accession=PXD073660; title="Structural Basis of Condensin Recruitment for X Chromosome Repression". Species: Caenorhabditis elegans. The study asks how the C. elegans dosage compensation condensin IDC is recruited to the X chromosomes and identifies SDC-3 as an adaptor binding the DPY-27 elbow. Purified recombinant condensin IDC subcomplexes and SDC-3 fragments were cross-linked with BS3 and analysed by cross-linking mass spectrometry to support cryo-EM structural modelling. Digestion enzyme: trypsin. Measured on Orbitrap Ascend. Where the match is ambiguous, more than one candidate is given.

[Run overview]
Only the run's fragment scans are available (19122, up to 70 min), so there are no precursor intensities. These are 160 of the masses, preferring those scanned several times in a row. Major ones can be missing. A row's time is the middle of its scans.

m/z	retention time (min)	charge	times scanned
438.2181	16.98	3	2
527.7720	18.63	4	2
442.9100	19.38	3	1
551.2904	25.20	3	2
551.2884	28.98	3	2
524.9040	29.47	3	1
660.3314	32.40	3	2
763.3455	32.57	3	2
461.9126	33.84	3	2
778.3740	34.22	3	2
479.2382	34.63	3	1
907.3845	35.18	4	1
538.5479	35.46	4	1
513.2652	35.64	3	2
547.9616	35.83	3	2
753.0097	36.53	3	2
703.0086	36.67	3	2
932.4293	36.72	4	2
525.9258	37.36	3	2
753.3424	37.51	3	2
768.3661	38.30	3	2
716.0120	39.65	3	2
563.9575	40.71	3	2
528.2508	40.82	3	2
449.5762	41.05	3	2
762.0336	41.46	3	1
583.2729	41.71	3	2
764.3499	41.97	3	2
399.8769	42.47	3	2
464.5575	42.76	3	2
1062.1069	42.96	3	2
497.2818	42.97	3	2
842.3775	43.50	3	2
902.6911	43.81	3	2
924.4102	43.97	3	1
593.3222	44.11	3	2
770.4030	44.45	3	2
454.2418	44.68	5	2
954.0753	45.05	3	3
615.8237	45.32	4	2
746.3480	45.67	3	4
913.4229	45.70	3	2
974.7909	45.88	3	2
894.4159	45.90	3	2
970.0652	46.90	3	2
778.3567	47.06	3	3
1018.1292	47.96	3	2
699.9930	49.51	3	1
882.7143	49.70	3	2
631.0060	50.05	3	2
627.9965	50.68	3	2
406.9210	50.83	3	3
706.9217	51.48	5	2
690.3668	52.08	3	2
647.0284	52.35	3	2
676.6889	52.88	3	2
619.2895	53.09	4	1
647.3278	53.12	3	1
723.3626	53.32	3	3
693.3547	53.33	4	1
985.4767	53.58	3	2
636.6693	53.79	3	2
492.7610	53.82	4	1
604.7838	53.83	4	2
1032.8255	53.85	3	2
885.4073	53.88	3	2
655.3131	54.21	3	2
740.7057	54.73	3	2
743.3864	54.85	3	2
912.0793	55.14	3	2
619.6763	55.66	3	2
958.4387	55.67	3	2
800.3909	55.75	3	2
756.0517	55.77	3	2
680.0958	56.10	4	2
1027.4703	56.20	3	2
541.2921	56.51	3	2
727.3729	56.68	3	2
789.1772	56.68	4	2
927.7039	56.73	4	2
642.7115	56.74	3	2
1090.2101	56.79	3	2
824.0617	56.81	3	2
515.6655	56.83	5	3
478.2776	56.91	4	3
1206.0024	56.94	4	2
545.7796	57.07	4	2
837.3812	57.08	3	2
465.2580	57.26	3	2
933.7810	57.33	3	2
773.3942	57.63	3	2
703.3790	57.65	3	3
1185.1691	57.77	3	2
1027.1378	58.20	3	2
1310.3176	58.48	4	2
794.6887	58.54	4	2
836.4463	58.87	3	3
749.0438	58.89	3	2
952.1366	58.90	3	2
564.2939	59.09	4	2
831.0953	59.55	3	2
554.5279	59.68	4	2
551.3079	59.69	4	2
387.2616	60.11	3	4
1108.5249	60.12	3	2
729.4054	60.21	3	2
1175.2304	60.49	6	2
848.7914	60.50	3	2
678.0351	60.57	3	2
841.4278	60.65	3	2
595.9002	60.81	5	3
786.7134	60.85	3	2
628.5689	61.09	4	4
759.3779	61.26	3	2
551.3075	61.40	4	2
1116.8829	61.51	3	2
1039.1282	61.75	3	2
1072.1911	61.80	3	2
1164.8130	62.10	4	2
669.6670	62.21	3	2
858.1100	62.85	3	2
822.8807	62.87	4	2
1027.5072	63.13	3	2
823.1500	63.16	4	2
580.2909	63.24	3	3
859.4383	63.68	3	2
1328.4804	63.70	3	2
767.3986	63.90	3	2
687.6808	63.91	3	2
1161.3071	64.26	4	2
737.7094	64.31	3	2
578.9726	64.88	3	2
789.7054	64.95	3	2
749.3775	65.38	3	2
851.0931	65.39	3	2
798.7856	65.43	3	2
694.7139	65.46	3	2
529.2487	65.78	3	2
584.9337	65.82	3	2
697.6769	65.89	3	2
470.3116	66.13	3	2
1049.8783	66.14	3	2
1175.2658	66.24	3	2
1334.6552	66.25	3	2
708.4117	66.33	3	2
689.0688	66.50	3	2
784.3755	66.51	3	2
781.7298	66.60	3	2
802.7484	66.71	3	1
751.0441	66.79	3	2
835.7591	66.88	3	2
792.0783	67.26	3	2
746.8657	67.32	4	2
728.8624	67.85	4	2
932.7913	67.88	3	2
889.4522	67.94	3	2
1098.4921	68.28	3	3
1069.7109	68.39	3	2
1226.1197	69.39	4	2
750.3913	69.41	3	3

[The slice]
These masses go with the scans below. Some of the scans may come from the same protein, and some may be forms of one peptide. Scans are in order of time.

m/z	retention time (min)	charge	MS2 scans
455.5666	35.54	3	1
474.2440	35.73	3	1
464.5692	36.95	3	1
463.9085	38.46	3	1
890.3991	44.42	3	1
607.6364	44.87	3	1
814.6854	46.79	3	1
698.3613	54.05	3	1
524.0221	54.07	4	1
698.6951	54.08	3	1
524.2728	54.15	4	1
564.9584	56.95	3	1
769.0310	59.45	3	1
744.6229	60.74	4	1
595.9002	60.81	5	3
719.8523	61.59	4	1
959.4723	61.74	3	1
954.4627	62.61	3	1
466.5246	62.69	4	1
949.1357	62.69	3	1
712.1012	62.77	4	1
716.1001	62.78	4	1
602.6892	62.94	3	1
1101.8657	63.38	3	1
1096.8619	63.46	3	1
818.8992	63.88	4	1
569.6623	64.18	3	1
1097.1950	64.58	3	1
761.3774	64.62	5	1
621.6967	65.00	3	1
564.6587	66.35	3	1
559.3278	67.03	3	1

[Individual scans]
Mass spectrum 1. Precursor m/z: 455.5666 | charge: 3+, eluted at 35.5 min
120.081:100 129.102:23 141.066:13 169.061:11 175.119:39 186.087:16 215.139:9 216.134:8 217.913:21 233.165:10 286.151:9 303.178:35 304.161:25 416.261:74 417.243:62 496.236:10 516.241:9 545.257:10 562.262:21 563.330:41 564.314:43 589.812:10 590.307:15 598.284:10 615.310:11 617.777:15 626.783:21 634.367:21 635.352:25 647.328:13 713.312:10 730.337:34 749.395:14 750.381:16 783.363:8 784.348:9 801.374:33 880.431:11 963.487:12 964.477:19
Peptide: ANSKDVDAFLQ[Deamidated]R (prob. 0.60) / ANSKDVDAFLQR via the M+1 peak (prob. 0.30)
Either deamidation, or the instrument picked a heavier isotope.
From: Condensin complex subunit dpy-26 (dpy-26, G5EGE9)
Peak labels, assuming the first: 120.081 immonium F, 169.061 b2-NH3, 175.119 y1, 186.087 b2, 216.134 SK internal, 286.151 y2-H2O, 304.161 y2, 417.243 y3, 516.241 b5, 564.314 y4, 590.307 y10²⁺, 598.284 b6-NH3, 615.310 b6, 635.352 y5, 647.328 y11²⁺, 713.312 b7-NH3, 730.337 b7, 750.381 y6, 783.363 b8-H2O, 784.348 b8-NH3, 801.374 b8, 964.477 y8

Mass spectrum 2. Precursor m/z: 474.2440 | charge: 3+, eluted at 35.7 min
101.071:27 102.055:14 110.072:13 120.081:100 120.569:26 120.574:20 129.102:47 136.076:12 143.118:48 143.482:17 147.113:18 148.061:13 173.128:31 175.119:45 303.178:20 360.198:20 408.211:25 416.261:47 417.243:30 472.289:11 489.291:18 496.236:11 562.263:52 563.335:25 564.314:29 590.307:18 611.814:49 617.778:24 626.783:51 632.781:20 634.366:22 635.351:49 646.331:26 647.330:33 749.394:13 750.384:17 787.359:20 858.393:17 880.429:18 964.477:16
Peptide: [Carbamidomethyl]-ANSKDVDAFLQR (prob. 0.40) / ANSK[Carbamidomethyl]DVDAFLQR (prob. 0.20) / ANSKD[Carbamidomethyl]VDAFLQR (prob. 0.10)
Localization is not certain.
From: Condensin complex subunit dpy-26 (dpy-26, G5EGE9), if the peptide is right
Peak labels, assuming the first: 101.071 a1, 120.081 immonium F, 175.119 y1, 303.178 y2, 416.261 y3, 563.335 y4, 634.366 y5, 749.394 y6, 787.359 b7, 858.393 b8

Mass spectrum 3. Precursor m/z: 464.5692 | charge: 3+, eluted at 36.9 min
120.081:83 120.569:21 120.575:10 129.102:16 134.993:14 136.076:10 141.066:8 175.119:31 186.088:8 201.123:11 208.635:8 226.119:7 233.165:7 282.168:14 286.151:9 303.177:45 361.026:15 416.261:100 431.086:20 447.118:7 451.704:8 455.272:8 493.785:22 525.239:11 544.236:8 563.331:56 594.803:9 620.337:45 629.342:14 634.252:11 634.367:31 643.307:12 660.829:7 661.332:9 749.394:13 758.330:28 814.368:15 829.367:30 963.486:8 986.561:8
Peptide: ANS[Formyl]KDVDAFLQR (prob. 0.80) / ANSK[Formyl]DVDAFLQR (prob. 0.05)
Localization is not certain.
From: Condensin complex subunit dpy-26 (dpy-26, G5EGE9)
Peak labels, assuming the first: 120.081 immonium F, 175.119 y1, 186.088 b2, 208.635 y3²⁺, 282.168 y4²⁺, 286.151 y2-NH3, 303.177 y2, 416.261 y3, 544.236 b5, 563.331 y4, 594.803 y10-H2O²⁺, 634.367 y5, 643.307 b6, 660.829 y11²⁺, 661.332 y11²⁺+i, 749.394 y6, 758.330 b7, 829.367 b8, 963.486 y8

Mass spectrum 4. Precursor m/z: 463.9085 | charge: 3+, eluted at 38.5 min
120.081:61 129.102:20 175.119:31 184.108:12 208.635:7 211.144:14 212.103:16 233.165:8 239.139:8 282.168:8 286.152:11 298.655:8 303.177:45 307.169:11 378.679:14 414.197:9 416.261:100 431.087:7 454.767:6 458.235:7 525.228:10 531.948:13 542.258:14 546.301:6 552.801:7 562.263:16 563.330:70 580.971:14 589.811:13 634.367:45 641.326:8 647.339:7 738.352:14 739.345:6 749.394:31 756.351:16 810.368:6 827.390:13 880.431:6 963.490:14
Peptide: [Delta:H(2)C(2)]-ANSKDVDAFLQR (prob. 0.85)
From: Condensin complex subunit dpy-26 (dpy-26, G5EGE9)
Peak labels: 120.081 immonium F, 175.119 y1, 184.108 a2, 208.635 y3²⁺, 212.103 b2, 282.168 y4²⁺, 286.152 y2-NH3, 303.177 y2, 378.679 b7²⁺, 414.197 b8²⁺, 416.261 y3, 458.235 precursor-NH3³⁺, 525.228 b5-NH3, 542.258 b5, 546.301 y9²⁺, 563.330 y4, 589.811 y10²⁺, 634.367 y5, 641.326 b6, 749.394 y6, 756.351 b7, 810.368 b8-NH3, 827.390 b8, 963.490 y8

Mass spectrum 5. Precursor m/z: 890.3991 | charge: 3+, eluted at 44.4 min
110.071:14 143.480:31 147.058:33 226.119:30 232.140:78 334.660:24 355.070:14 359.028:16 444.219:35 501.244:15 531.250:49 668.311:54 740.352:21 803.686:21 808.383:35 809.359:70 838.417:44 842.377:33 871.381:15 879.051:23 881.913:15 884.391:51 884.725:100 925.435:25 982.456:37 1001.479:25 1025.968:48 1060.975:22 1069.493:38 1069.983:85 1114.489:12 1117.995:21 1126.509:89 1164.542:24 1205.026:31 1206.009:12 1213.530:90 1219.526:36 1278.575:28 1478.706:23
Peptide: GSVC[Propionamide]NSSNSFHSLNYYGIHSPDGR (prob. 0.90)
From: Condensin complex subunit dpy-26 (dpy-26, G5EGE9)
Peak labels: 110.071 immonium H, 226.119 b3-H2O, 232.140 y2, 334.660 y6²⁺, 444.219 y4, 501.244 y9²⁺, 531.250 y5, 668.311 y6, 808.383 y14²⁺, 809.359 y21³⁺, 838.417 y8, 842.377 y22³⁺, 881.913 y15²⁺, 884.391 precursor-H2O³⁺, 884.725 precursor-NH3³⁺, 925.435 y16²⁺, 982.456 y17²⁺, 1001.479 y9, 1025.968 y18²⁺, 1060.975 b19-H2O²⁺, 1069.493 y19²⁺, 1117.995 y20-NH3²⁺, 1126.509 y20²⁺, 1164.542 y10, 1205.026 y21-NH3²⁺, 1213.530 y21²⁺, 1219.526 b22²⁺, 1278.575 y11, 1478.706 y13

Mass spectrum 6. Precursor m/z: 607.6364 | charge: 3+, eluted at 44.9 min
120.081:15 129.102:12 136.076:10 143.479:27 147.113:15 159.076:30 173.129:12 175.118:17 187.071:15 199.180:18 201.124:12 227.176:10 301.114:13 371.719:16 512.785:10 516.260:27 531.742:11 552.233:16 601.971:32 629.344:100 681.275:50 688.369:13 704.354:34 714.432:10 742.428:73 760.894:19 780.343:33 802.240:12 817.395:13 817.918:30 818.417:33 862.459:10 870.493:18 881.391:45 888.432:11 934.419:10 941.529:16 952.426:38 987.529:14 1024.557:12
Peptide: DANIDW[Dioxidation]LRANPTFQK (prob. 0.35)
From: Condensin complex subunit dpy-26 (dpy-26, G5EGE9), if the peptide is right
Peak labels: 120.081 immonium F, 129.102 y1-H2O, 147.113 y1, 159.076 a2, 187.071 b2, 301.114 b3, 704.354 y11²⁺, 760.894 y12²⁺, 817.918 y13²⁺, 818.417 y13²⁺+i

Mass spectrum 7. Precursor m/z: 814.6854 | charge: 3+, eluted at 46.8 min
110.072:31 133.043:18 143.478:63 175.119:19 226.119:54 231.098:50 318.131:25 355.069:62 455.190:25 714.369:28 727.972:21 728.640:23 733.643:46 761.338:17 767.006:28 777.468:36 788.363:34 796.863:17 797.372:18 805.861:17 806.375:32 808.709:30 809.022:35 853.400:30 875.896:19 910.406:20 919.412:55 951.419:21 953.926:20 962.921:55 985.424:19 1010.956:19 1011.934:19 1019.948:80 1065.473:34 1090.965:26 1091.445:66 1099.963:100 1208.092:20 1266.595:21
Peptide: GSVC[Carbamidomethyl]NSSNSFHSLNYYGIHSPD (prob. 0.99)
From: Condensin complex subunit dpy-26 (dpy-26, G5EGE9)
Peak labels: 110.072 immonium H, 133.043 immonium C(cam), 226.119 b3-H2O, 231.098 y2, 318.131 y3, 455.190 y4, 733.643 y19³⁺, 788.363 y7, 875.896 y15²⁺, 910.406 y16-H2O²⁺, 919.412 y16²⁺, 951.419 y8, 953.926 y17-H2O²⁺, 962.921 y17²⁺, 985.424 b18-H2O²⁺, 1010.956 y18-H2O²⁺, 1019.948 y18²⁺, 1065.473 y9, 1090.965 y19-H2O²⁺, 1091.445 y19-NH3²⁺, 1099.963 y19²⁺

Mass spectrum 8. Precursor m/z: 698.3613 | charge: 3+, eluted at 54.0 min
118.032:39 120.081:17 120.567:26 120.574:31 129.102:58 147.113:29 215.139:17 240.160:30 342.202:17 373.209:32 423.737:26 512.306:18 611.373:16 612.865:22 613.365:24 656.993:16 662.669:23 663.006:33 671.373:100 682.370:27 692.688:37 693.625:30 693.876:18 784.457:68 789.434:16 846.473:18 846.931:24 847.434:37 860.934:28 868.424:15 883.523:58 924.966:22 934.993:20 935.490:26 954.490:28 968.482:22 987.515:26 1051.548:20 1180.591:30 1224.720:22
Peptide: ANSKDVDAFLQRDIFPEK (prob. 0.90)
From: Condensin complex subunit dpy-26 (dpy-26, G5EGE9)
Peak labels: 120.081 immonium F, 129.102 y1-H2O, 147.113 y1, 373.209 y3, 682.370 y11²⁺, 692.688 precursor-NH3³⁺, 846.931 y14²⁺, 847.434 y14²⁺+i, 860.934 b15²⁺, 954.490 y16²⁺

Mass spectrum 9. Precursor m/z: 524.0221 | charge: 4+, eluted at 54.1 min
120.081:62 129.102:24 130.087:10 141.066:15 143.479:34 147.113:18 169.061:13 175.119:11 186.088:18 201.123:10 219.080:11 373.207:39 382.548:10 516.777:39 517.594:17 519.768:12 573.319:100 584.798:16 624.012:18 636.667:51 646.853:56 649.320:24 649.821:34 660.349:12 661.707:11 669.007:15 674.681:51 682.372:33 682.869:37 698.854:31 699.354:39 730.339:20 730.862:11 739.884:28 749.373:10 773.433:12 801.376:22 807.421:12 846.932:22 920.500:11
Same neutral mass as scan 8, at another charge and at about the same time. Shared peaks include that scan's y1, y3, y11²⁺ and y14²⁺.
Peptide: ANSKDVDAFLQRDIFPEK (prob. 0.99)
From: Condensin complex subunit dpy-26 (dpy-26, G5EGE9)
Peak labels: 120.081 immonium F, 129.102 y1-H2O, 130.087 y1-NH3, 147.113 y1, 169.061 b2-NH3, 186.088 b2, 373.207 y3, 382.548 y9³⁺, 516.777 y8²⁺, 519.768 precursor-NH3⁴⁺, 573.319 y9²⁺, 636.667 y16³⁺, 646.853 y10²⁺, 674.681 y17³⁺, 682.372 y11²⁺, 682.869 y11²⁺+i, 730.339 b7, 730.862 b13²⁺, 739.884 y12²⁺, 801.376 b8, 846.932 y14²⁺

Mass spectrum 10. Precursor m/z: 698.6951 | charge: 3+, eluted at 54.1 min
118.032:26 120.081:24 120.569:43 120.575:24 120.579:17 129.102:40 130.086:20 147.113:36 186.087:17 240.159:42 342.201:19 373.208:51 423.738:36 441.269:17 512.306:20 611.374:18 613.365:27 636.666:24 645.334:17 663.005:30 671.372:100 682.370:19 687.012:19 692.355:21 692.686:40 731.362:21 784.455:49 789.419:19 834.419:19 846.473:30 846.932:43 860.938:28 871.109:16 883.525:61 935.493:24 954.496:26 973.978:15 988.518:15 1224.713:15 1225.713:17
Peptide: ANSKDVDAFLQRDIFPEK via the M+1 peak (prob. 0.90)
From: Condensin complex subunit dpy-26 (dpy-26, G5EGE9)
Peak labels: 120.081 immonium F, 129.102 y1-H2O, 130.086 y1-NH3, 147.113 y1, 186.087 b2, 373.208 y3, 636.666 y16³⁺, 682.370 y11²⁺, 692.355 precursor-H2O³⁺, 692.686 precursor-NH3³⁺, 731.362 y6-NH3, 789.419 y13²⁺, 846.932 y14²⁺, 860.938 b15²⁺, 954.496 y16²⁺, 973.978 b17²⁺

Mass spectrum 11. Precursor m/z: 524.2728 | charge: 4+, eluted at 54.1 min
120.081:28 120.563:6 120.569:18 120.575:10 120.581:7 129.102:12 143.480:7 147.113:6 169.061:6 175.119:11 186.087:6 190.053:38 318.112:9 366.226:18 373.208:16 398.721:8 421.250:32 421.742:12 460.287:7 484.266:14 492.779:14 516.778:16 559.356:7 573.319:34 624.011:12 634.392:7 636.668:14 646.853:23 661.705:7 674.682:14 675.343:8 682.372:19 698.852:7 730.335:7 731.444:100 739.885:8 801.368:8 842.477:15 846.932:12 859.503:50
Peptide: ANSKDVDAFLQRDIFPEK via the M+1 peak (prob. 0.99)
From: Condensin complex subunit dpy-26 (dpy-26, G5EGE9)
Peak labels: 120.081 immonium F, 129.102 y1-H2O, 147.113 y1, 169.061 b2-NH3, 186.087 b2, 373.208 y3, 516.778 y8²⁺, 573.319 y9²⁺, 636.668 y16³⁺, 646.853 y10²⁺, 674.682 y17³⁺, 682.372 y11²⁺, 730.335 b7, 739.885 y12²⁺, 801.368 b8, 846.932 y14²⁺

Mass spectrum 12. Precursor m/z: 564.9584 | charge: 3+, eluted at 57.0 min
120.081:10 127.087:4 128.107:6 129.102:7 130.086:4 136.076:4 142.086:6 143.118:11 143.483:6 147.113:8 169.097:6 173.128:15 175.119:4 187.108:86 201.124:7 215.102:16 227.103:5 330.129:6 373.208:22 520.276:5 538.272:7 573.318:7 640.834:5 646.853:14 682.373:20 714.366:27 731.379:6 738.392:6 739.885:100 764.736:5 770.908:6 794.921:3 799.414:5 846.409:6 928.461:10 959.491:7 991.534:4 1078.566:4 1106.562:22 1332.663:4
Compared with scan 9, this peptide measures about 400.21 Da lighter. Recurring here: that scan's y1, y3, y9²⁺, y10²⁺, y11²⁺ and y12²⁺. Moved by the same mass: that scan's b7 to 330.129 (b3 here).
Peptide: DVDAFLQRDIFPEK (prob. 0.99)
From: Condensin complex subunit dpy-26 (dpy-26, G5EGE9)
Peak labels: 120.081 immonium F, 129.102 y1-H2O, 130.086 y1-NH3, 147.113 y1, 187.108 y3²⁺, 215.102 b2, 227.103 PE internal, 330.129 b3, 373.208 y3, 520.276 y4, 573.318 y9²⁺, 646.853 y10²⁺, 682.373 y11²⁺, 731.379 y12-NH3²⁺, 739.885 y12²⁺

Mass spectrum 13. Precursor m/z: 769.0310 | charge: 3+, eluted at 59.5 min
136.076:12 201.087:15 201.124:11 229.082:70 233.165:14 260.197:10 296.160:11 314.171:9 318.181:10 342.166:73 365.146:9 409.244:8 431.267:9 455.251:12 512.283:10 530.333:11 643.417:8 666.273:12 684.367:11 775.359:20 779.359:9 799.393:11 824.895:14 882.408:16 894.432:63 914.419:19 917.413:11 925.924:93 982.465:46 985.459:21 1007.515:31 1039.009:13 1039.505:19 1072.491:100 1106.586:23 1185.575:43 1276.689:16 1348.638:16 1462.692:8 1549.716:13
Peptide: [Acetyl]-ADLLSDVSNYISADDTAHDLK (prob. 0.85)
From: Condensin complex subunit dpy-26 (dpy-26, G5EGE9)
Peak labels: 136.076 immonium Y, 201.087 a2, 201.124 LS internal, 229.082 b2, 260.197 y2, 314.171 a3, 342.166 b3, 365.146 SNY internal, 455.251 b4, 512.283 y4, 684.367 y6, 775.359 y14²⁺, 799.393 y7, 824.895 y15²⁺, 882.408 y16²⁺, 914.419 y8, 917.413 y17-NH3²⁺, 925.924 y17²⁺, 982.465 y18²⁺, 985.459 y9, 1039.009 y19²⁺, 1039.505 y19²⁺+i, 1072.491 y10, 1185.575 y11, 1348.638 y12, 1462.692 y13, 1549.716 y14

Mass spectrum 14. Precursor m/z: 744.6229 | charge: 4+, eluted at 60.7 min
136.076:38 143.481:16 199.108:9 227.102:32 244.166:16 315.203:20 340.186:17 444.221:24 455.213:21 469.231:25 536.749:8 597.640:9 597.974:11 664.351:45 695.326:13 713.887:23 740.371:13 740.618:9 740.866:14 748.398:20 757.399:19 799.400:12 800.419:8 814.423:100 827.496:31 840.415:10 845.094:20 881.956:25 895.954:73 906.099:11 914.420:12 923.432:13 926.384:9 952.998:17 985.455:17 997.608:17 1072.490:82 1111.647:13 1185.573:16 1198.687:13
Relative to scan 13, the neutral mass is about 670.39 Da heavier. Shared peaks include that scan's y7, y8, y9, y10 and y11.
Peptide: RATDLRADLLSDVSNYISADDTAHDLK (prob. 0.90)
From: Condensin complex subunit dpy-26 (dpy-26, G5EGE9)
Peak labels: 136.076 immonium Y, 444.221 b4, 536.749 y10²⁺, 597.640 b16³⁺, 597.974 b16³⁺+i, 664.351 b12²⁺, 713.887 b13²⁺, 740.371 precursor-NH3⁴⁺, 740.618 precursor-NH3⁴⁺+i, 740.866 precursor-NH3⁴⁺+2i, 748.398 b14-H2O²⁺, 757.399 b14²⁺, 799.400 y7, 814.423 b15²⁺, 895.954 b16²⁺, 906.099 b25³⁺, 914.420 y8, 985.455 y9, 1072.490 y10, 1185.573 y11

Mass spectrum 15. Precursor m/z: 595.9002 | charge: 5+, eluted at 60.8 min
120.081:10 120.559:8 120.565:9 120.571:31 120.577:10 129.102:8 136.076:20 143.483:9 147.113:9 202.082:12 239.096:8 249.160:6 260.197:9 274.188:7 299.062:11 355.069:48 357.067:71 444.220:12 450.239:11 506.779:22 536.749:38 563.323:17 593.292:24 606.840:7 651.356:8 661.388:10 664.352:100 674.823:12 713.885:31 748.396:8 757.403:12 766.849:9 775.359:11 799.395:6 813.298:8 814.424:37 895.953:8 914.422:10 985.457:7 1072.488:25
Same neutral mass as scan 14, in a different charge state and at about the same time. Recurring here: that scan's b14²⁺, b15²⁺, b16²⁺, y7, y8, y9, y10 and y10²⁺.
Peptide: RATDLRADLLSDVSNYISADDTAHDLK (prob. 0.99)
From: Condensin complex subunit dpy-26 (dpy-26, G5EGE9)
Peak labels: 129.102 y1-H2O, 136.076 immonium Y, 147.113 y1, 202.082 SN internal, 260.197 y2, 444.220 b4, 450.239 b8²⁺, 506.779 b9²⁺, 536.749 y10²⁺, 563.323 b10²⁺, 593.292 y11²⁺, 606.840 b11²⁺, 664.352 b12²⁺, 674.823 y12²⁺, 713.885 b13²⁺, 748.396 b14-H2O²⁺, 757.403 b14²⁺, 766.849 y14-NH3²⁺, 775.359 y14²⁺, 799.395 y7, 814.424 b15²⁺, 895.953 b16²⁺, 914.422 y8, 985.457 y9, 1072.488 y10

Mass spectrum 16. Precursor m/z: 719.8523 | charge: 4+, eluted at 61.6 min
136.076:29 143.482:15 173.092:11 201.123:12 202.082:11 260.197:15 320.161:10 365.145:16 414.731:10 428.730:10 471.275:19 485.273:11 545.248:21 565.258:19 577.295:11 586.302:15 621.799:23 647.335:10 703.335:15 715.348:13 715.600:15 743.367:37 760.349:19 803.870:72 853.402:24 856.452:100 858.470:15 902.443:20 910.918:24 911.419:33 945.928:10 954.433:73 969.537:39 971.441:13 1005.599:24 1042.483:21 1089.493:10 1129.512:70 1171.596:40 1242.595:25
Peptide: ATDLRADLLSDVSNYISADDTAH[Carbamidomethyl]DLK (prob. 0.35) / ATDLRADLLSDVSNYISAD[Carbamidomethyl]DTAHDLK (prob. 0.15) / ATDLRADLLSDVSNYISADD[Carbamidomethyl]TAHDLK (prob. 0.15) / ATDLRADLLSDVSNYISADDTAHD[Carbamidomethyl]LK (prob. 0.15)
Localization is not certain.
From: Condensin complex subunit dpy-26 (dpy-26, G5EGE9), if the peptide is right
Peak labels, assuming the first: 136.076 immonium Y, 173.092 b2, 201.123 LS internal, 202.082 SN internal, 260.197 y2, 365.145 SNY internal, 428.730 b8²⁺, 485.273 b9²⁺, 565.258 y10²⁺, 577.295 b11-H2O²⁺, 586.302 b11²⁺, 621.799 y11²⁺, 703.335 y12²⁺, 715.348 precursor-H2O⁴⁺, 715.600 precursor-NH3⁴⁺, 743.367 b7, 760.349 y13²⁺, 803.870 y14²⁺, 853.402 y15²⁺, 856.452 b8, 910.918 y16²⁺, 911.419 y16²⁺+i, 945.928 y17-NH3²⁺, 954.433 y17²⁺, 969.537 b9, 971.441 y8, 1042.483 y9, 1129.512 y10, 1171.596 b11, 1242.595 y11

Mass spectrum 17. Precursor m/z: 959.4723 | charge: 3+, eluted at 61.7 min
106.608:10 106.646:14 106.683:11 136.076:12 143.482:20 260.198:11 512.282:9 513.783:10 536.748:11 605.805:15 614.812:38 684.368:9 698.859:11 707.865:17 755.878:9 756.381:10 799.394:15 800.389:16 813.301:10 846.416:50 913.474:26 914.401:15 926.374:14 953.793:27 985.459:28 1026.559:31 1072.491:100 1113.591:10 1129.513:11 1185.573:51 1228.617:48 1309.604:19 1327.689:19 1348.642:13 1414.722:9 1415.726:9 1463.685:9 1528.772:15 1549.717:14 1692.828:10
Peptide: [Carbamidomethyl]-ATDLRADLLSDVSNYISADDTAHDLK (prob. 0.35) / ATDLRAD[Carbamidomethyl]LLSDVSNYISADDTAHDLK (prob. 0.15) / ATD[Carbamidomethyl]LRADLLSDVSNYISADDTAHDLK (prob. 0.15)
Localization is not certain.
From: Condensin complex subunit dpy-26 (dpy-26, G5EGE9), if the peptide is right
Peak labels, assuming the first: 136.076 immonium Y, 260.198 y2, 512.282 y4, 513.783 b9²⁺, 536.748 y10²⁺, 605.805 b11-H2O²⁺, 614.812 b11²⁺, 684.368 y6, 698.859 b13-H2O²⁺, 707.865 b13²⁺, 755.878 b14-H2O²⁺, 756.381 b14-H2O²⁺+i, 799.394 y7, 800.389 b7, 846.416 b15²⁺, 913.474 b8, 953.793 precursor-NH3³⁺, 985.459 y9, 1026.559 b9, 1072.491 y10, 1113.591 b10, 1185.573 y11, 1228.617 b11, 1327.689 b12, 1348.642 y12, 1414.722 b13, 1415.726 b13+i, 1528.772 b14, 1549.717 y14

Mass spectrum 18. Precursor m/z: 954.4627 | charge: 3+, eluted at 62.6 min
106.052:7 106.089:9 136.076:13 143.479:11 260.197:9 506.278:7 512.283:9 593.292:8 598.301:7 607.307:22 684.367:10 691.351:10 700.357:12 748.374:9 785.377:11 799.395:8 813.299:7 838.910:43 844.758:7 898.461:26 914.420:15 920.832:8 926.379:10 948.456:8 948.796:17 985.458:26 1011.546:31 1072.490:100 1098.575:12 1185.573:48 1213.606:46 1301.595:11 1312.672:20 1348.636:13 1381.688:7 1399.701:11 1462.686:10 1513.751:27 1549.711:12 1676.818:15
Compared with scan 13, this peptide measures about 556.30 Da heavier. Shared peaks include that scan's y7, y8, y9, y10, y11, y12, y13 and y14. Moved by the same mass: that scan's b2 to 785.377 (b7 here), b3 to 898.461 (b8 here), b4 to 1011.546 (b9 here).
Peptide: [Acetyl]-ATDLRADLLSDVSNYISADDTAHDLK (prob. 0.75)
From: Condensin complex subunit dpy-26 (dpy-26, G5EGE9), if the peptide is right
Peak labels: 136.076 immonium Y, 260.197 y2, 506.278 b9²⁺, 512.283 y4, 593.292 y11²⁺, 598.301 b11-H2O²⁺, 607.307 b11²⁺, 684.367 y6, 691.351 b13-H2O²⁺, 700.357 b13²⁺, 748.374 b14-H2O²⁺, 785.377 b7, 799.395 y7, 838.910 b15²⁺, 844.758 y23³⁺, 898.461 b8, 914.420 y8, 948.456 precursor-H2O³⁺, 948.796 precursor-NH3³⁺, 985.458 y9, 1011.546 b9, 1072.490 y10, 1098.575 b10, 1185.573 y11, 1213.606 b11, 1301.595 b24²⁺, 1312.672 b12, 1348.636 y12, 1381.688 b13-H2O, 1399.701 b13, 1462.686 y13, 1513.751 b14, 1549.711 y14, 1676.818 b15

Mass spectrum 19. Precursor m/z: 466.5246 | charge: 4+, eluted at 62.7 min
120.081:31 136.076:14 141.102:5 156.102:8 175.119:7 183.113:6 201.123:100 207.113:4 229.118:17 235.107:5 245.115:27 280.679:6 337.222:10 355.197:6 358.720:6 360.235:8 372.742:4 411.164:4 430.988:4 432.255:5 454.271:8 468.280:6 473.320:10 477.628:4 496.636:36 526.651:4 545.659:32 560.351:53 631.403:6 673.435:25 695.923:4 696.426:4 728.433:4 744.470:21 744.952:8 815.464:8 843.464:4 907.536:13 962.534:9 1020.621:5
Peptide: DIFPEKLIYALSIK[Carbamidomethyl]R (prob. 0.90)
From: Condensin complex subunit dpy-26 (dpy-26, G5EGE9)
Peak labels: 120.081 immonium F, 136.076 immonium Y, 175.119 y1, 201.123 a2, 207.113 YA-CO internal, 229.118 b2, 235.107 YA internal, 280.679 y4²⁺, 337.222 y5²⁺, 355.197 PEK internal, 360.235 y2, 372.742 y6²⁺, 454.271 y7²⁺, 468.280 PEKL internal, 473.320 y3, 496.636 y12³⁺, 545.659 y13³⁺, 560.351 y4, 631.403 y10²⁺, 673.435 y5, 695.923 y11²⁺, 696.426 y11²⁺+i, 744.470 y6, 815.464 a7, 843.464 b7, 907.536 y7, 1020.621 y8

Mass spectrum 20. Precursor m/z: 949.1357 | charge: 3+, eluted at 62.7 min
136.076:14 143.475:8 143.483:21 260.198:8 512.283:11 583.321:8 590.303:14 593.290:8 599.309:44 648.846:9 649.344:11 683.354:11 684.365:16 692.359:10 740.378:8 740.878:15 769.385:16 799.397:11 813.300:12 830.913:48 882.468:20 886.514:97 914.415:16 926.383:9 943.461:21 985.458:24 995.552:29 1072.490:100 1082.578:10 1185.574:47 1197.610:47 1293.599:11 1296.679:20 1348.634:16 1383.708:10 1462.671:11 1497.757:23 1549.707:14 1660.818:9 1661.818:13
Relative to scan 14, this peptide measures about 130.08 Da lighter. Recurring here: scan 14's y7, y8, y9, y10 and y11. Shifted by that mass, divided by the ion's charge: scan 14's b12²⁺ to 599.309 (b11²⁺ here), b13²⁺ to 648.846 (b12²⁺ here), b14²⁺ to 692.359 (b13²⁺ here), b16²⁺ to 830.913 (b15²⁺ here).
Peptide: [Delta:H(2)C(2)]-ATDLRADLLSDVSNYISADDTAHDLK (prob. 0.70)
From: Condensin complex subunit dpy-26 (dpy-26, G5EGE9), if the peptide is right
Peak labels: 136.076 immonium Y, 260.198 y2, 512.283 y4, 583.321 b5, 590.303 b11-H2O²⁺, 593.290 y11²⁺, 599.309 b11²⁺, 648.846 b12²⁺, 649.344 b12²⁺+i, 683.354 b13-H2O²⁺, 684.365 y6, 692.359 b13²⁺, 740.378 b14-H2O²⁺, 769.385 b7, 799.397 y7, 830.913 b15²⁺, 882.468 b8, 914.415 y8, 943.461 precursor-NH3³⁺, 985.458 y9, 995.552 b9, 1072.490 y10, 1082.578 b10, 1185.574 y11, 1197.610 b11, 1293.599 b24²⁺, 1296.679 b12, 1348.634 y12, 1383.708 b13, 1462.671 y13, 1497.757 b14, 1549.707 y14, 1660.818 b15, 1661.818 b15+i

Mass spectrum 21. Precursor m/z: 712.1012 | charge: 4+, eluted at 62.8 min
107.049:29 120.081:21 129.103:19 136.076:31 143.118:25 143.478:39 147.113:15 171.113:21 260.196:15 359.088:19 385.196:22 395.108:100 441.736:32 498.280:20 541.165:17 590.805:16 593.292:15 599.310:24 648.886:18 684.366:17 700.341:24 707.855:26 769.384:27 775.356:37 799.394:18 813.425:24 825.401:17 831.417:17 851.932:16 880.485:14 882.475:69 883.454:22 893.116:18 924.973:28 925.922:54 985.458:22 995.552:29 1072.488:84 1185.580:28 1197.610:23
Peptide: not identified

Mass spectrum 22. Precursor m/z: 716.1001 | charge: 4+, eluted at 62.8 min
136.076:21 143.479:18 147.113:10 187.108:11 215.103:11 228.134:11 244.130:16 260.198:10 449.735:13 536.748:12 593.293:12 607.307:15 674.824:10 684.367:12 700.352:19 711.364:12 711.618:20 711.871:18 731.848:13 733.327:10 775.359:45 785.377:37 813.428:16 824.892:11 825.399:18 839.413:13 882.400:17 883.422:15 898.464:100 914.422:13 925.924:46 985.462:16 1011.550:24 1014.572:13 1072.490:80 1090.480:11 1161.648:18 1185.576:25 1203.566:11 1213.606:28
Relative to scan 13, this peptide measures about 556.30 Da heavier. Shared peaks include scan 13's y8, y9, y10, y11, y14²⁺, y15²⁺, y16²⁺ and y17²⁺. Shifted by that mass: that scan's b2 to 785.377 (b7 here), b3 to 898.464 (b8 here), b4 to 1011.550 (b9 here).
Peptide: [Acetyl]-ATDLRADLLSDVSNYISADDTAHDLK (prob. 0.80)
From: Condensin complex subunit dpy-26 (dpy-26, G5EGE9), if the peptide is right
Peak labels: 136.076 immonium Y, 147.113 y1, 187.108 a2, 215.103 b2, 260.198 y2, 449.735 b8²⁺, 536.748 y10²⁺, 593.293 y11²⁺, 607.307 b11²⁺, 674.824 y12²⁺, 684.367 y6, 700.352 b13²⁺, 731.848 y13²⁺, 775.359 y14²⁺, 785.377 b7, 824.892 y15²⁺, 825.399 y15²⁺+i, 882.400 y16²⁺, 898.464 b8, 914.422 y8, 925.924 y17²⁺, 985.462 y9, 1011.550 b9, 1072.490 y10, 1185.576 y11, 1213.606 b11

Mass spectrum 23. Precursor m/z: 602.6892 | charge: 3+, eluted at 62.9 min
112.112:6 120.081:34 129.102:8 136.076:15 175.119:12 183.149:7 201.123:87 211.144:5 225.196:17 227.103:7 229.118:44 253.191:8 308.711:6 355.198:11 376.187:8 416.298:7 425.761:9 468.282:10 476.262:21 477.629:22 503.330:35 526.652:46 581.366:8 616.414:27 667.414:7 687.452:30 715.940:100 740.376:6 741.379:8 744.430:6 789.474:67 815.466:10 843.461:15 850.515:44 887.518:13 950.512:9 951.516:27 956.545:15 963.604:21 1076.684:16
Compared with scan 19, this peptide measures about 57.02 Da lighter. Recurring here: that scan's b2, b7 and y1. Shifted by that mass, divided by the ion's charge: that scan's y3 to 416.298, y4 to 503.330, y5 to 616.414, y5²⁺ to 308.711, y6 to 687.452.
Peptide: DIFPEKLIYALSIKR (prob. 0.99)
From: Condensin complex subunit dpy-26 (dpy-26, G5EGE9)
Peak labels: 120.081 immonium F, 136.076 immonium Y, 175.119 y1, 201.123 a2, 227.103 PE internal, 229.118 b2, 308.711 y5²⁺, 355.198 PEK internal, 376.187 b3, 416.298 y3, 425.761 y7²⁺, 468.282 PEKL internal, 477.629 y12³⁺, 503.330 y4, 526.652 y13³⁺, 581.366 PEKLI internal, 616.414 y5, 667.414 y11²⁺, 687.452 y6, 715.940 y12²⁺, 744.430 PEKLIY internal, 789.474 y13²⁺, 815.466 a7, 843.461 b7, 850.515 y7, 956.545 b8, 963.604 y8, 1076.684 y9

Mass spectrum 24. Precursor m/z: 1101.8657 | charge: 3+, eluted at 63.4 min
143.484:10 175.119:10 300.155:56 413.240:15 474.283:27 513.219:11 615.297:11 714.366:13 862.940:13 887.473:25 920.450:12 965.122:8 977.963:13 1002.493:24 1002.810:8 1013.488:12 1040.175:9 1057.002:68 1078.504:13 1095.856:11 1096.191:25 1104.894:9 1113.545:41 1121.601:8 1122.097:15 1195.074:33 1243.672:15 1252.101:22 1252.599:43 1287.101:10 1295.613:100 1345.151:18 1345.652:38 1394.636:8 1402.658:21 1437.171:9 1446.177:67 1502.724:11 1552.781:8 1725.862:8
Peptide: ADLLSDVSNYISADDTAH[Carbamidomethyl]DLKDANIDWLR (prob. 0.50) / ADLLSDVSNYISADDTAHD[Carbamidomethyl]LKDANIDWLR (prob. 0.20)
Localization is not certain.
From: Condensin complex subunit dpy-26 (dpy-26, G5EGE9), if the peptide is right
Peak labels, assuming the first: 175.119 y1, 300.155 b3, 413.240 b4, 474.283 y3, 615.297 b6, 714.366 b7, 862.940 y14²⁺, 887.473 y7, 920.450 y15²⁺, 977.963 y16²⁺, 1002.493 y8, 1013.488 y17²⁺, 1057.002 y18²⁺, 1078.504 b10, 1095.856 precursor-H2O³⁺, 1096.191 precursor-NH3³⁺, 1113.545 y19²⁺, 1195.074 y20²⁺, 1243.672 y10, 1252.101 y21²⁺, 1252.599 y21²⁺+i, 1287.101 y22-NH3²⁺, 1295.613 y22²⁺, 1345.151 y23²⁺, 1345.652 y23²⁺+i, 1402.658 y24²⁺, 1437.171 y25-H2O²⁺, 1446.177 y25²⁺, 1502.724 y26²⁺, 1552.781 y12

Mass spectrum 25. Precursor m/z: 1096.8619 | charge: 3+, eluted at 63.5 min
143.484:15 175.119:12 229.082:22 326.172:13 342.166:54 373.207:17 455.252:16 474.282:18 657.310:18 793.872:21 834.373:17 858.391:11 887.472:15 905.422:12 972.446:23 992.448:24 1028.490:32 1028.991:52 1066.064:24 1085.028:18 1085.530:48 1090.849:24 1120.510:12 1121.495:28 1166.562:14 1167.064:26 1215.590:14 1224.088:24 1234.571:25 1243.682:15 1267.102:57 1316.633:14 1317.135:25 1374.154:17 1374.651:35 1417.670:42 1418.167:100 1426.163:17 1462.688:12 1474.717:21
Peptide: [Acetyl]-ADLLSDVSNYISADDTAHDLKDANIDWLR (prob. 0.40)
From: Condensin complex subunit dpy-26 (dpy-26, G5EGE9), if the peptide is right
Peak labels: 175.119 y1, 229.082 b2, 342.166 b3, 455.252 b4, 474.282 y3, 657.310 b6, 887.472 y7, 1028.490 y18²⁺, 1028.991 y18²⁺+i, 1085.028 y19²⁺, 1090.849 precursor-H2O³⁺, 1120.510 b10, 1166.562 y20²⁺, 1167.064 y20²⁺+i, 1215.590 b11-H2O, 1243.682 y10, 1267.102 y22²⁺, 1316.633 y23²⁺, 1317.135 y23²⁺+i, 1374.154 y24²⁺, 1374.651 b13-NH3, 1417.670 y25²⁺, 1418.167 y25²⁺+i

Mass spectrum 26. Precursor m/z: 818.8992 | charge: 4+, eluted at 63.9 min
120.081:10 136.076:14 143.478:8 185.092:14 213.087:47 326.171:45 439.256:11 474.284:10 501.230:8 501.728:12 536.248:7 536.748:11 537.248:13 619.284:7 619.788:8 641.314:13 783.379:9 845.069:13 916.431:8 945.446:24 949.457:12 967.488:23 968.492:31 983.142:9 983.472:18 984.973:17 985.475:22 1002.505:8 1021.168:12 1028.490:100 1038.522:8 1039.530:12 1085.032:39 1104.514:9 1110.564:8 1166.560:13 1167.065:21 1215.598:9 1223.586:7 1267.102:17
Peptide: [Delta:H(2)C(2)]-ADLLSDVSNYISADDTAHDLKDANIDWLR (prob. 0.90)
From: Condensin complex subunit dpy-26 (dpy-26, G5EGE9)
Peak labels: 136.076 immonium Y, 185.092 a2, 213.087 b2, 326.171 b3, 439.256 b4, 474.284 y3, 641.314 b6, 845.069 y22³⁺, 916.431 y24³⁺, 945.446 y25³⁺, 949.457 y16²⁺, 983.142 y26³⁺, 983.472 y26³⁺+i, 984.973 y17²⁺, 985.475 y8-NH3, 1002.505 y8, 1028.490 y18²⁺, 1085.032 y19²⁺, 1104.514 b10, 1166.560 y20²⁺, 1167.065 y20²⁺+i, 1223.586 y21²⁺, 1267.102 y22²⁺

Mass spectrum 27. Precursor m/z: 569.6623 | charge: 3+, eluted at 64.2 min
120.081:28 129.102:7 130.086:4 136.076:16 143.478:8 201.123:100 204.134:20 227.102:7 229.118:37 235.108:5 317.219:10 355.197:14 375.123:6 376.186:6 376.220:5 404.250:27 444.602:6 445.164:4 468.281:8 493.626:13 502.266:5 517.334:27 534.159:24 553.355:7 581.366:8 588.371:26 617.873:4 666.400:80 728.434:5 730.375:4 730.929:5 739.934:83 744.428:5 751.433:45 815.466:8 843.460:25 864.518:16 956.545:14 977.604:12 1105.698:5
Peptide: no peptide assigned

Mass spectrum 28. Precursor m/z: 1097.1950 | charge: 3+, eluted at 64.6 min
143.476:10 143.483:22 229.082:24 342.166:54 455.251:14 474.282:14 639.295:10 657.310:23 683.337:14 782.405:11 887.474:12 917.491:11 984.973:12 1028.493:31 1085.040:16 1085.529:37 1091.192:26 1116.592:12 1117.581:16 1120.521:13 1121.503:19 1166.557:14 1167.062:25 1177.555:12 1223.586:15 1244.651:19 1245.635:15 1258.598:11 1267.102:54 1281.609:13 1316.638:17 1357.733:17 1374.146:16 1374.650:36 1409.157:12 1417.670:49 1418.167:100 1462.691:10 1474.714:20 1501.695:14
Peptide: no confident match

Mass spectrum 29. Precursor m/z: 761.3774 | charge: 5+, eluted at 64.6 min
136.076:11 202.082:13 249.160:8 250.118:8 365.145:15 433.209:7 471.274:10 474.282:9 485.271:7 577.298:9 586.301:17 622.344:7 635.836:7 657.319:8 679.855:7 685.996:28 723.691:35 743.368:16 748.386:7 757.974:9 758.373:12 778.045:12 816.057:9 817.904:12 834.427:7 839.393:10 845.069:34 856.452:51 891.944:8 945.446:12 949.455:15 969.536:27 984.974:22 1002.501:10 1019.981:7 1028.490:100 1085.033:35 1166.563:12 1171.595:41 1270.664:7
Compared with scan 26, the neutral mass is about 530.28 Da heavier. Shared peaks include scan 26's y8, y16²⁺, y17²⁺, y18²⁺, y19²⁺, y20²⁺, y22³⁺ and y25³⁺. Shifted by that mass: that scan's b2 to 743.368 (b7 here), b3 to 856.452 (b8 here), b4 to 969.536 (b9 here), b6 to 1171.595 (b11 here).
Peptide: ATDLRADLLSDVSNYISADDTAHDLKDANIDWLR (prob. 0.99)
From: Condensin complex subunit dpy-26 (dpy-26, G5EGE9)
Peak labels: 136.076 immonium Y, 202.082 SN internal, 365.145 SNY internal, 474.282 y3, 485.271 b9²⁺, 577.298 b11-H2O²⁺, 586.301 b11²⁺, 622.344 y10²⁺, 635.836 b12²⁺, 679.855 y11²⁺, 685.996 y18³⁺, 723.691 y19³⁺, 743.368 b7, 748.386 y12²⁺, 757.974 precursor-NH3⁵⁺, 778.045 y20³⁺, 816.057 y21³⁺, 817.904 b15²⁺, 834.427 y14²⁺, 845.069 y22³⁺, 856.452 b8, 891.944 y15²⁺, 945.446 y25³⁺, 949.455 y16²⁺, 969.536 b9, 984.974 y17²⁺, 1002.501 y8, 1019.981 y18-NH3²⁺, 1028.490 y18²⁺, 1085.033 y19²⁺, 1166.563 y20²⁺, 1171.595 b11, 1270.664 b12

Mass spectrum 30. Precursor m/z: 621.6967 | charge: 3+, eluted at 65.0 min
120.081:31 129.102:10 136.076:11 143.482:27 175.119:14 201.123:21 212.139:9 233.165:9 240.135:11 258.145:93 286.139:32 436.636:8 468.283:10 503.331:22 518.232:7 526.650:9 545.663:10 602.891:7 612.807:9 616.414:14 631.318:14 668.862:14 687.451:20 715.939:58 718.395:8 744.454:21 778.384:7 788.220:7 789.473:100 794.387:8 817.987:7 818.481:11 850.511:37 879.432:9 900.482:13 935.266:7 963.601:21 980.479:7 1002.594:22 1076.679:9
Peptide: [Carbamidomethyl]-DIFPEKLIYALSIKR (prob. 0.50) / D[Carbamidomethyl]IFPEKLIYALSIKR (prob. 0.25)
Localization is not certain.
From: Condensin complex subunit dpy-26 (dpy-26, G5EGE9), if the peptide is right
Peak labels, assuming the first: 120.081 immonium F, 136.076 immonium Y, 175.119 y1, 201.123 LS internal, 258.145 a2, 286.139 b2, 468.283 PEKL internal, 503.331 y4, 526.650 y13³⁺, 602.891 y10²⁺, 616.414 y5, 687.451 y6, 715.939 y12²⁺, 789.473 y13²⁺, 850.511 y7, 900.482 b7, 963.601 y8, 1076.679 y9

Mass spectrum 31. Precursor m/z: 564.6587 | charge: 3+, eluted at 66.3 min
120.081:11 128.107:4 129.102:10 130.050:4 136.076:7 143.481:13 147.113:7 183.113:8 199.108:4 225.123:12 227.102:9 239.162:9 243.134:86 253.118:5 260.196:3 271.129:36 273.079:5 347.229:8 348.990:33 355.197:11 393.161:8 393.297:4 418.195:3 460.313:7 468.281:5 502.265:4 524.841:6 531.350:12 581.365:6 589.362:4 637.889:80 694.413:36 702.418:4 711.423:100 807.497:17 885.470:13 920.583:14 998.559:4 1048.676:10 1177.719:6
Peptide: [Acetyl]-DIFPEKLIYALSIK (prob. 0.75)
From: Condensin complex subunit dpy-26 (dpy-26, G5EGE9), if the peptide is right
Peak labels: 120.081 immonium F, 129.102 y1-H2O, 130.050 a1, 136.076 immonium Y, 147.113 y1, 199.108 PE-CO internal, 227.102 PE internal, 243.134 a2, 253.118 b2-H2O, 260.196 y2, 271.129 b2, 347.229 y3, 355.197 PEK internal, 418.195 b3, 460.313 y4, 468.281 PEKL internal, 502.265 FPEK internal, 524.841 y9²⁺, 531.350 y5, 581.365 PEKLI internal, 589.362 y10²⁺, 637.889 y11²⁺, 694.413 y6, 702.418 y12-H2O²⁺, 711.423 y12²⁺, 807.497 y7, 885.470 b7, 920.583 y8, 998.559 b8, 1048.676 y9, 1177.719 y10

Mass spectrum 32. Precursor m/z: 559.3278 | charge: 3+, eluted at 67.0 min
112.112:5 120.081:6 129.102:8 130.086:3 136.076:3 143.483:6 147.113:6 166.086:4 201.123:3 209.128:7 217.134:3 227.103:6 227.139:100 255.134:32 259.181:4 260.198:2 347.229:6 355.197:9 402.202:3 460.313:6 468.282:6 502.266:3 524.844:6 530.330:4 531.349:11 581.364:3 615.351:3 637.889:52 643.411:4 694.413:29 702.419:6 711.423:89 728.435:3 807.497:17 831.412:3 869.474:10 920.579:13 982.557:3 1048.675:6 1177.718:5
Peptide: [Delta:H(2)C(2)]-DIFPEKLIYALSIK (prob. 0.85)
From: Condensin complex subunit dpy-26 (dpy-26, G5EGE9)
Peak labels: 120.081 immonium F, 129.102 y1-H2O, 130.086 y1-NH3, 136.076 immonium Y, 147.113 y1, 201.123 LS internal, 227.103 PE internal, 227.139 a2, 255.134 b2, 260.198 y2, 347.229 y3, 355.197 PEK internal, 402.202 b3, 460.313 y4, 468.282 PEKL internal, 502.266 FPEK internal, 524.844 y9²⁺, 531.349 y5, 581.364 PEKLI internal, 637.889 y11²⁺, 694.413 y6, 702.419 y12-H2O²⁺, 711.423 y12²⁺, 807.497 y7, 869.474 b7, 920.579 y8, 982.557 b8, 1048.675 y9, 1177.718 y10

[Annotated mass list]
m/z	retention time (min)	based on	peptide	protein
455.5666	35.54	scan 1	ANSKDVDAFLQ[Deamidated]R (uncertain)	dpy-26
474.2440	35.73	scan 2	[Carbamidomethyl]-ANSKDVDAFLQR (only a guess)	dpy-26, if the peptide is right
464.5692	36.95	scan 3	ANS[Formyl]KDVDAFLQR (site uncertain)	dpy-26
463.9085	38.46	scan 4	[Delta:H(2)C(2)]-ANSKDVDAFLQR	dpy-26
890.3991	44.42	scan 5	GSVC[Propionamide]NSSNSFHSLNYYGIHSPDGR	dpy-26
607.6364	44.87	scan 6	DANIDW[Dioxidation]LRANPTFQK (only a guess)	dpy-26, if the peptide is right
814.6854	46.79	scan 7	GSVC[Carbamidomethyl]NSSNSFHSLNYYGIHSPD	dpy-26
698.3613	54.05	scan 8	ANSKDVDAFLQRDIFPEK	dpy-26
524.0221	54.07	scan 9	ANSKDVDAFLQRDIFPEK	dpy-26
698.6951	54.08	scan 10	ANSKDVDAFLQRDIFPEK via the M+1 peak	dpy-26
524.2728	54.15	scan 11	ANSKDVDAFLQRDIFPEK via the M+1 peak	dpy-26
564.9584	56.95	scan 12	DVDAFLQRDIFPEK	dpy-26
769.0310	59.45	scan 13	[Acetyl]-ADLLSDVSNYISADDTAHDLK	dpy-26
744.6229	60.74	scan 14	RATDLRADLLSDVSNYISADDTAHDLK	dpy-26
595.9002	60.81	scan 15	RATDLRADLLSDVSNYISADDTAHDLK	dpy-26
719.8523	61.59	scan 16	ATDLRADLLSDVSNYISADDTAH[Carbamidomethyl]DLK (only a guess)	dpy-26, if the peptide is right
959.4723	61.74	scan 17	[Carbamidomethyl]-ATDLRADLLSDVSNYISADDTAHDLK (only a guess)	dpy-26, if the peptide is right
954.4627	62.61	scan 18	[Acetyl]-ATDLRADLLSDVSNYISADDTAHDLK (uncertain)	dpy-26, if the peptide is right
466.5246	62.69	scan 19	DIFPEKLIYALSIK[Carbamidomethyl]R	dpy-26
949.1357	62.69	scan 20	[Delta:H(2)C(2)]-ATDLRADLLSDVSNYISADDTAHDLK (uncertain)	dpy-26, if the peptide is right
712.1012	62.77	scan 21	unknown	-
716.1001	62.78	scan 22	[Acetyl]-ATDLRADLLSDVSNYISADDTAHDLK (uncertain)	dpy-26, if the peptide is right
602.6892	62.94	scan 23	DIFPEKLIYALSIKR	dpy-26
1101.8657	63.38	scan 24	ADLLSDVSNYISADDTAH[Carbamidomethyl]DLKDANIDWLR (only a guess)	dpy-26, if the peptide is right
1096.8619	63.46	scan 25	[Acetyl]-ADLLSDVSNYISADDTAHDLKDANIDWLR (only a guess)	dpy-26, if the peptide is right
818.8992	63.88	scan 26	[Delta:H(2)C(2)]-ADLLSDVSNYISADDTAHDLKDANIDWLR	dpy-26
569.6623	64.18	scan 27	unknown	-
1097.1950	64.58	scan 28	unknown	-
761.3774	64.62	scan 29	ATDLRADLLSDVSNYISADDTAHDLKDANIDWLR	dpy-26
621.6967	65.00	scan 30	[Carbamidomethyl]-DIFPEKLIYALSIKR (only a guess)	dpy-26, if the peptide is right
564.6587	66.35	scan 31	[Acetyl]-DIFPEKLIYALSIK (uncertain)	dpy-26, if the peptide is right
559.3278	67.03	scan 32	[Delta:H(2)C(2)]-DIFPEKLIYALSIK	dpy-26

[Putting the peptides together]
- Scans 1, 3, 4, 5, 7, 8, 9, 10, 11, 12, 13, 14, 15, 19, 23, 26, 29 and 32: 11 peptides of Condensin complex subunit dpy-26 (dpy-26, G5EGE9). These scans cover residues 203-263 and 274-297 of its 1263 residues. Scans 2, 6, 16, 17, 18, 20, 22, 24, 25, 30 and 31 may belong here too.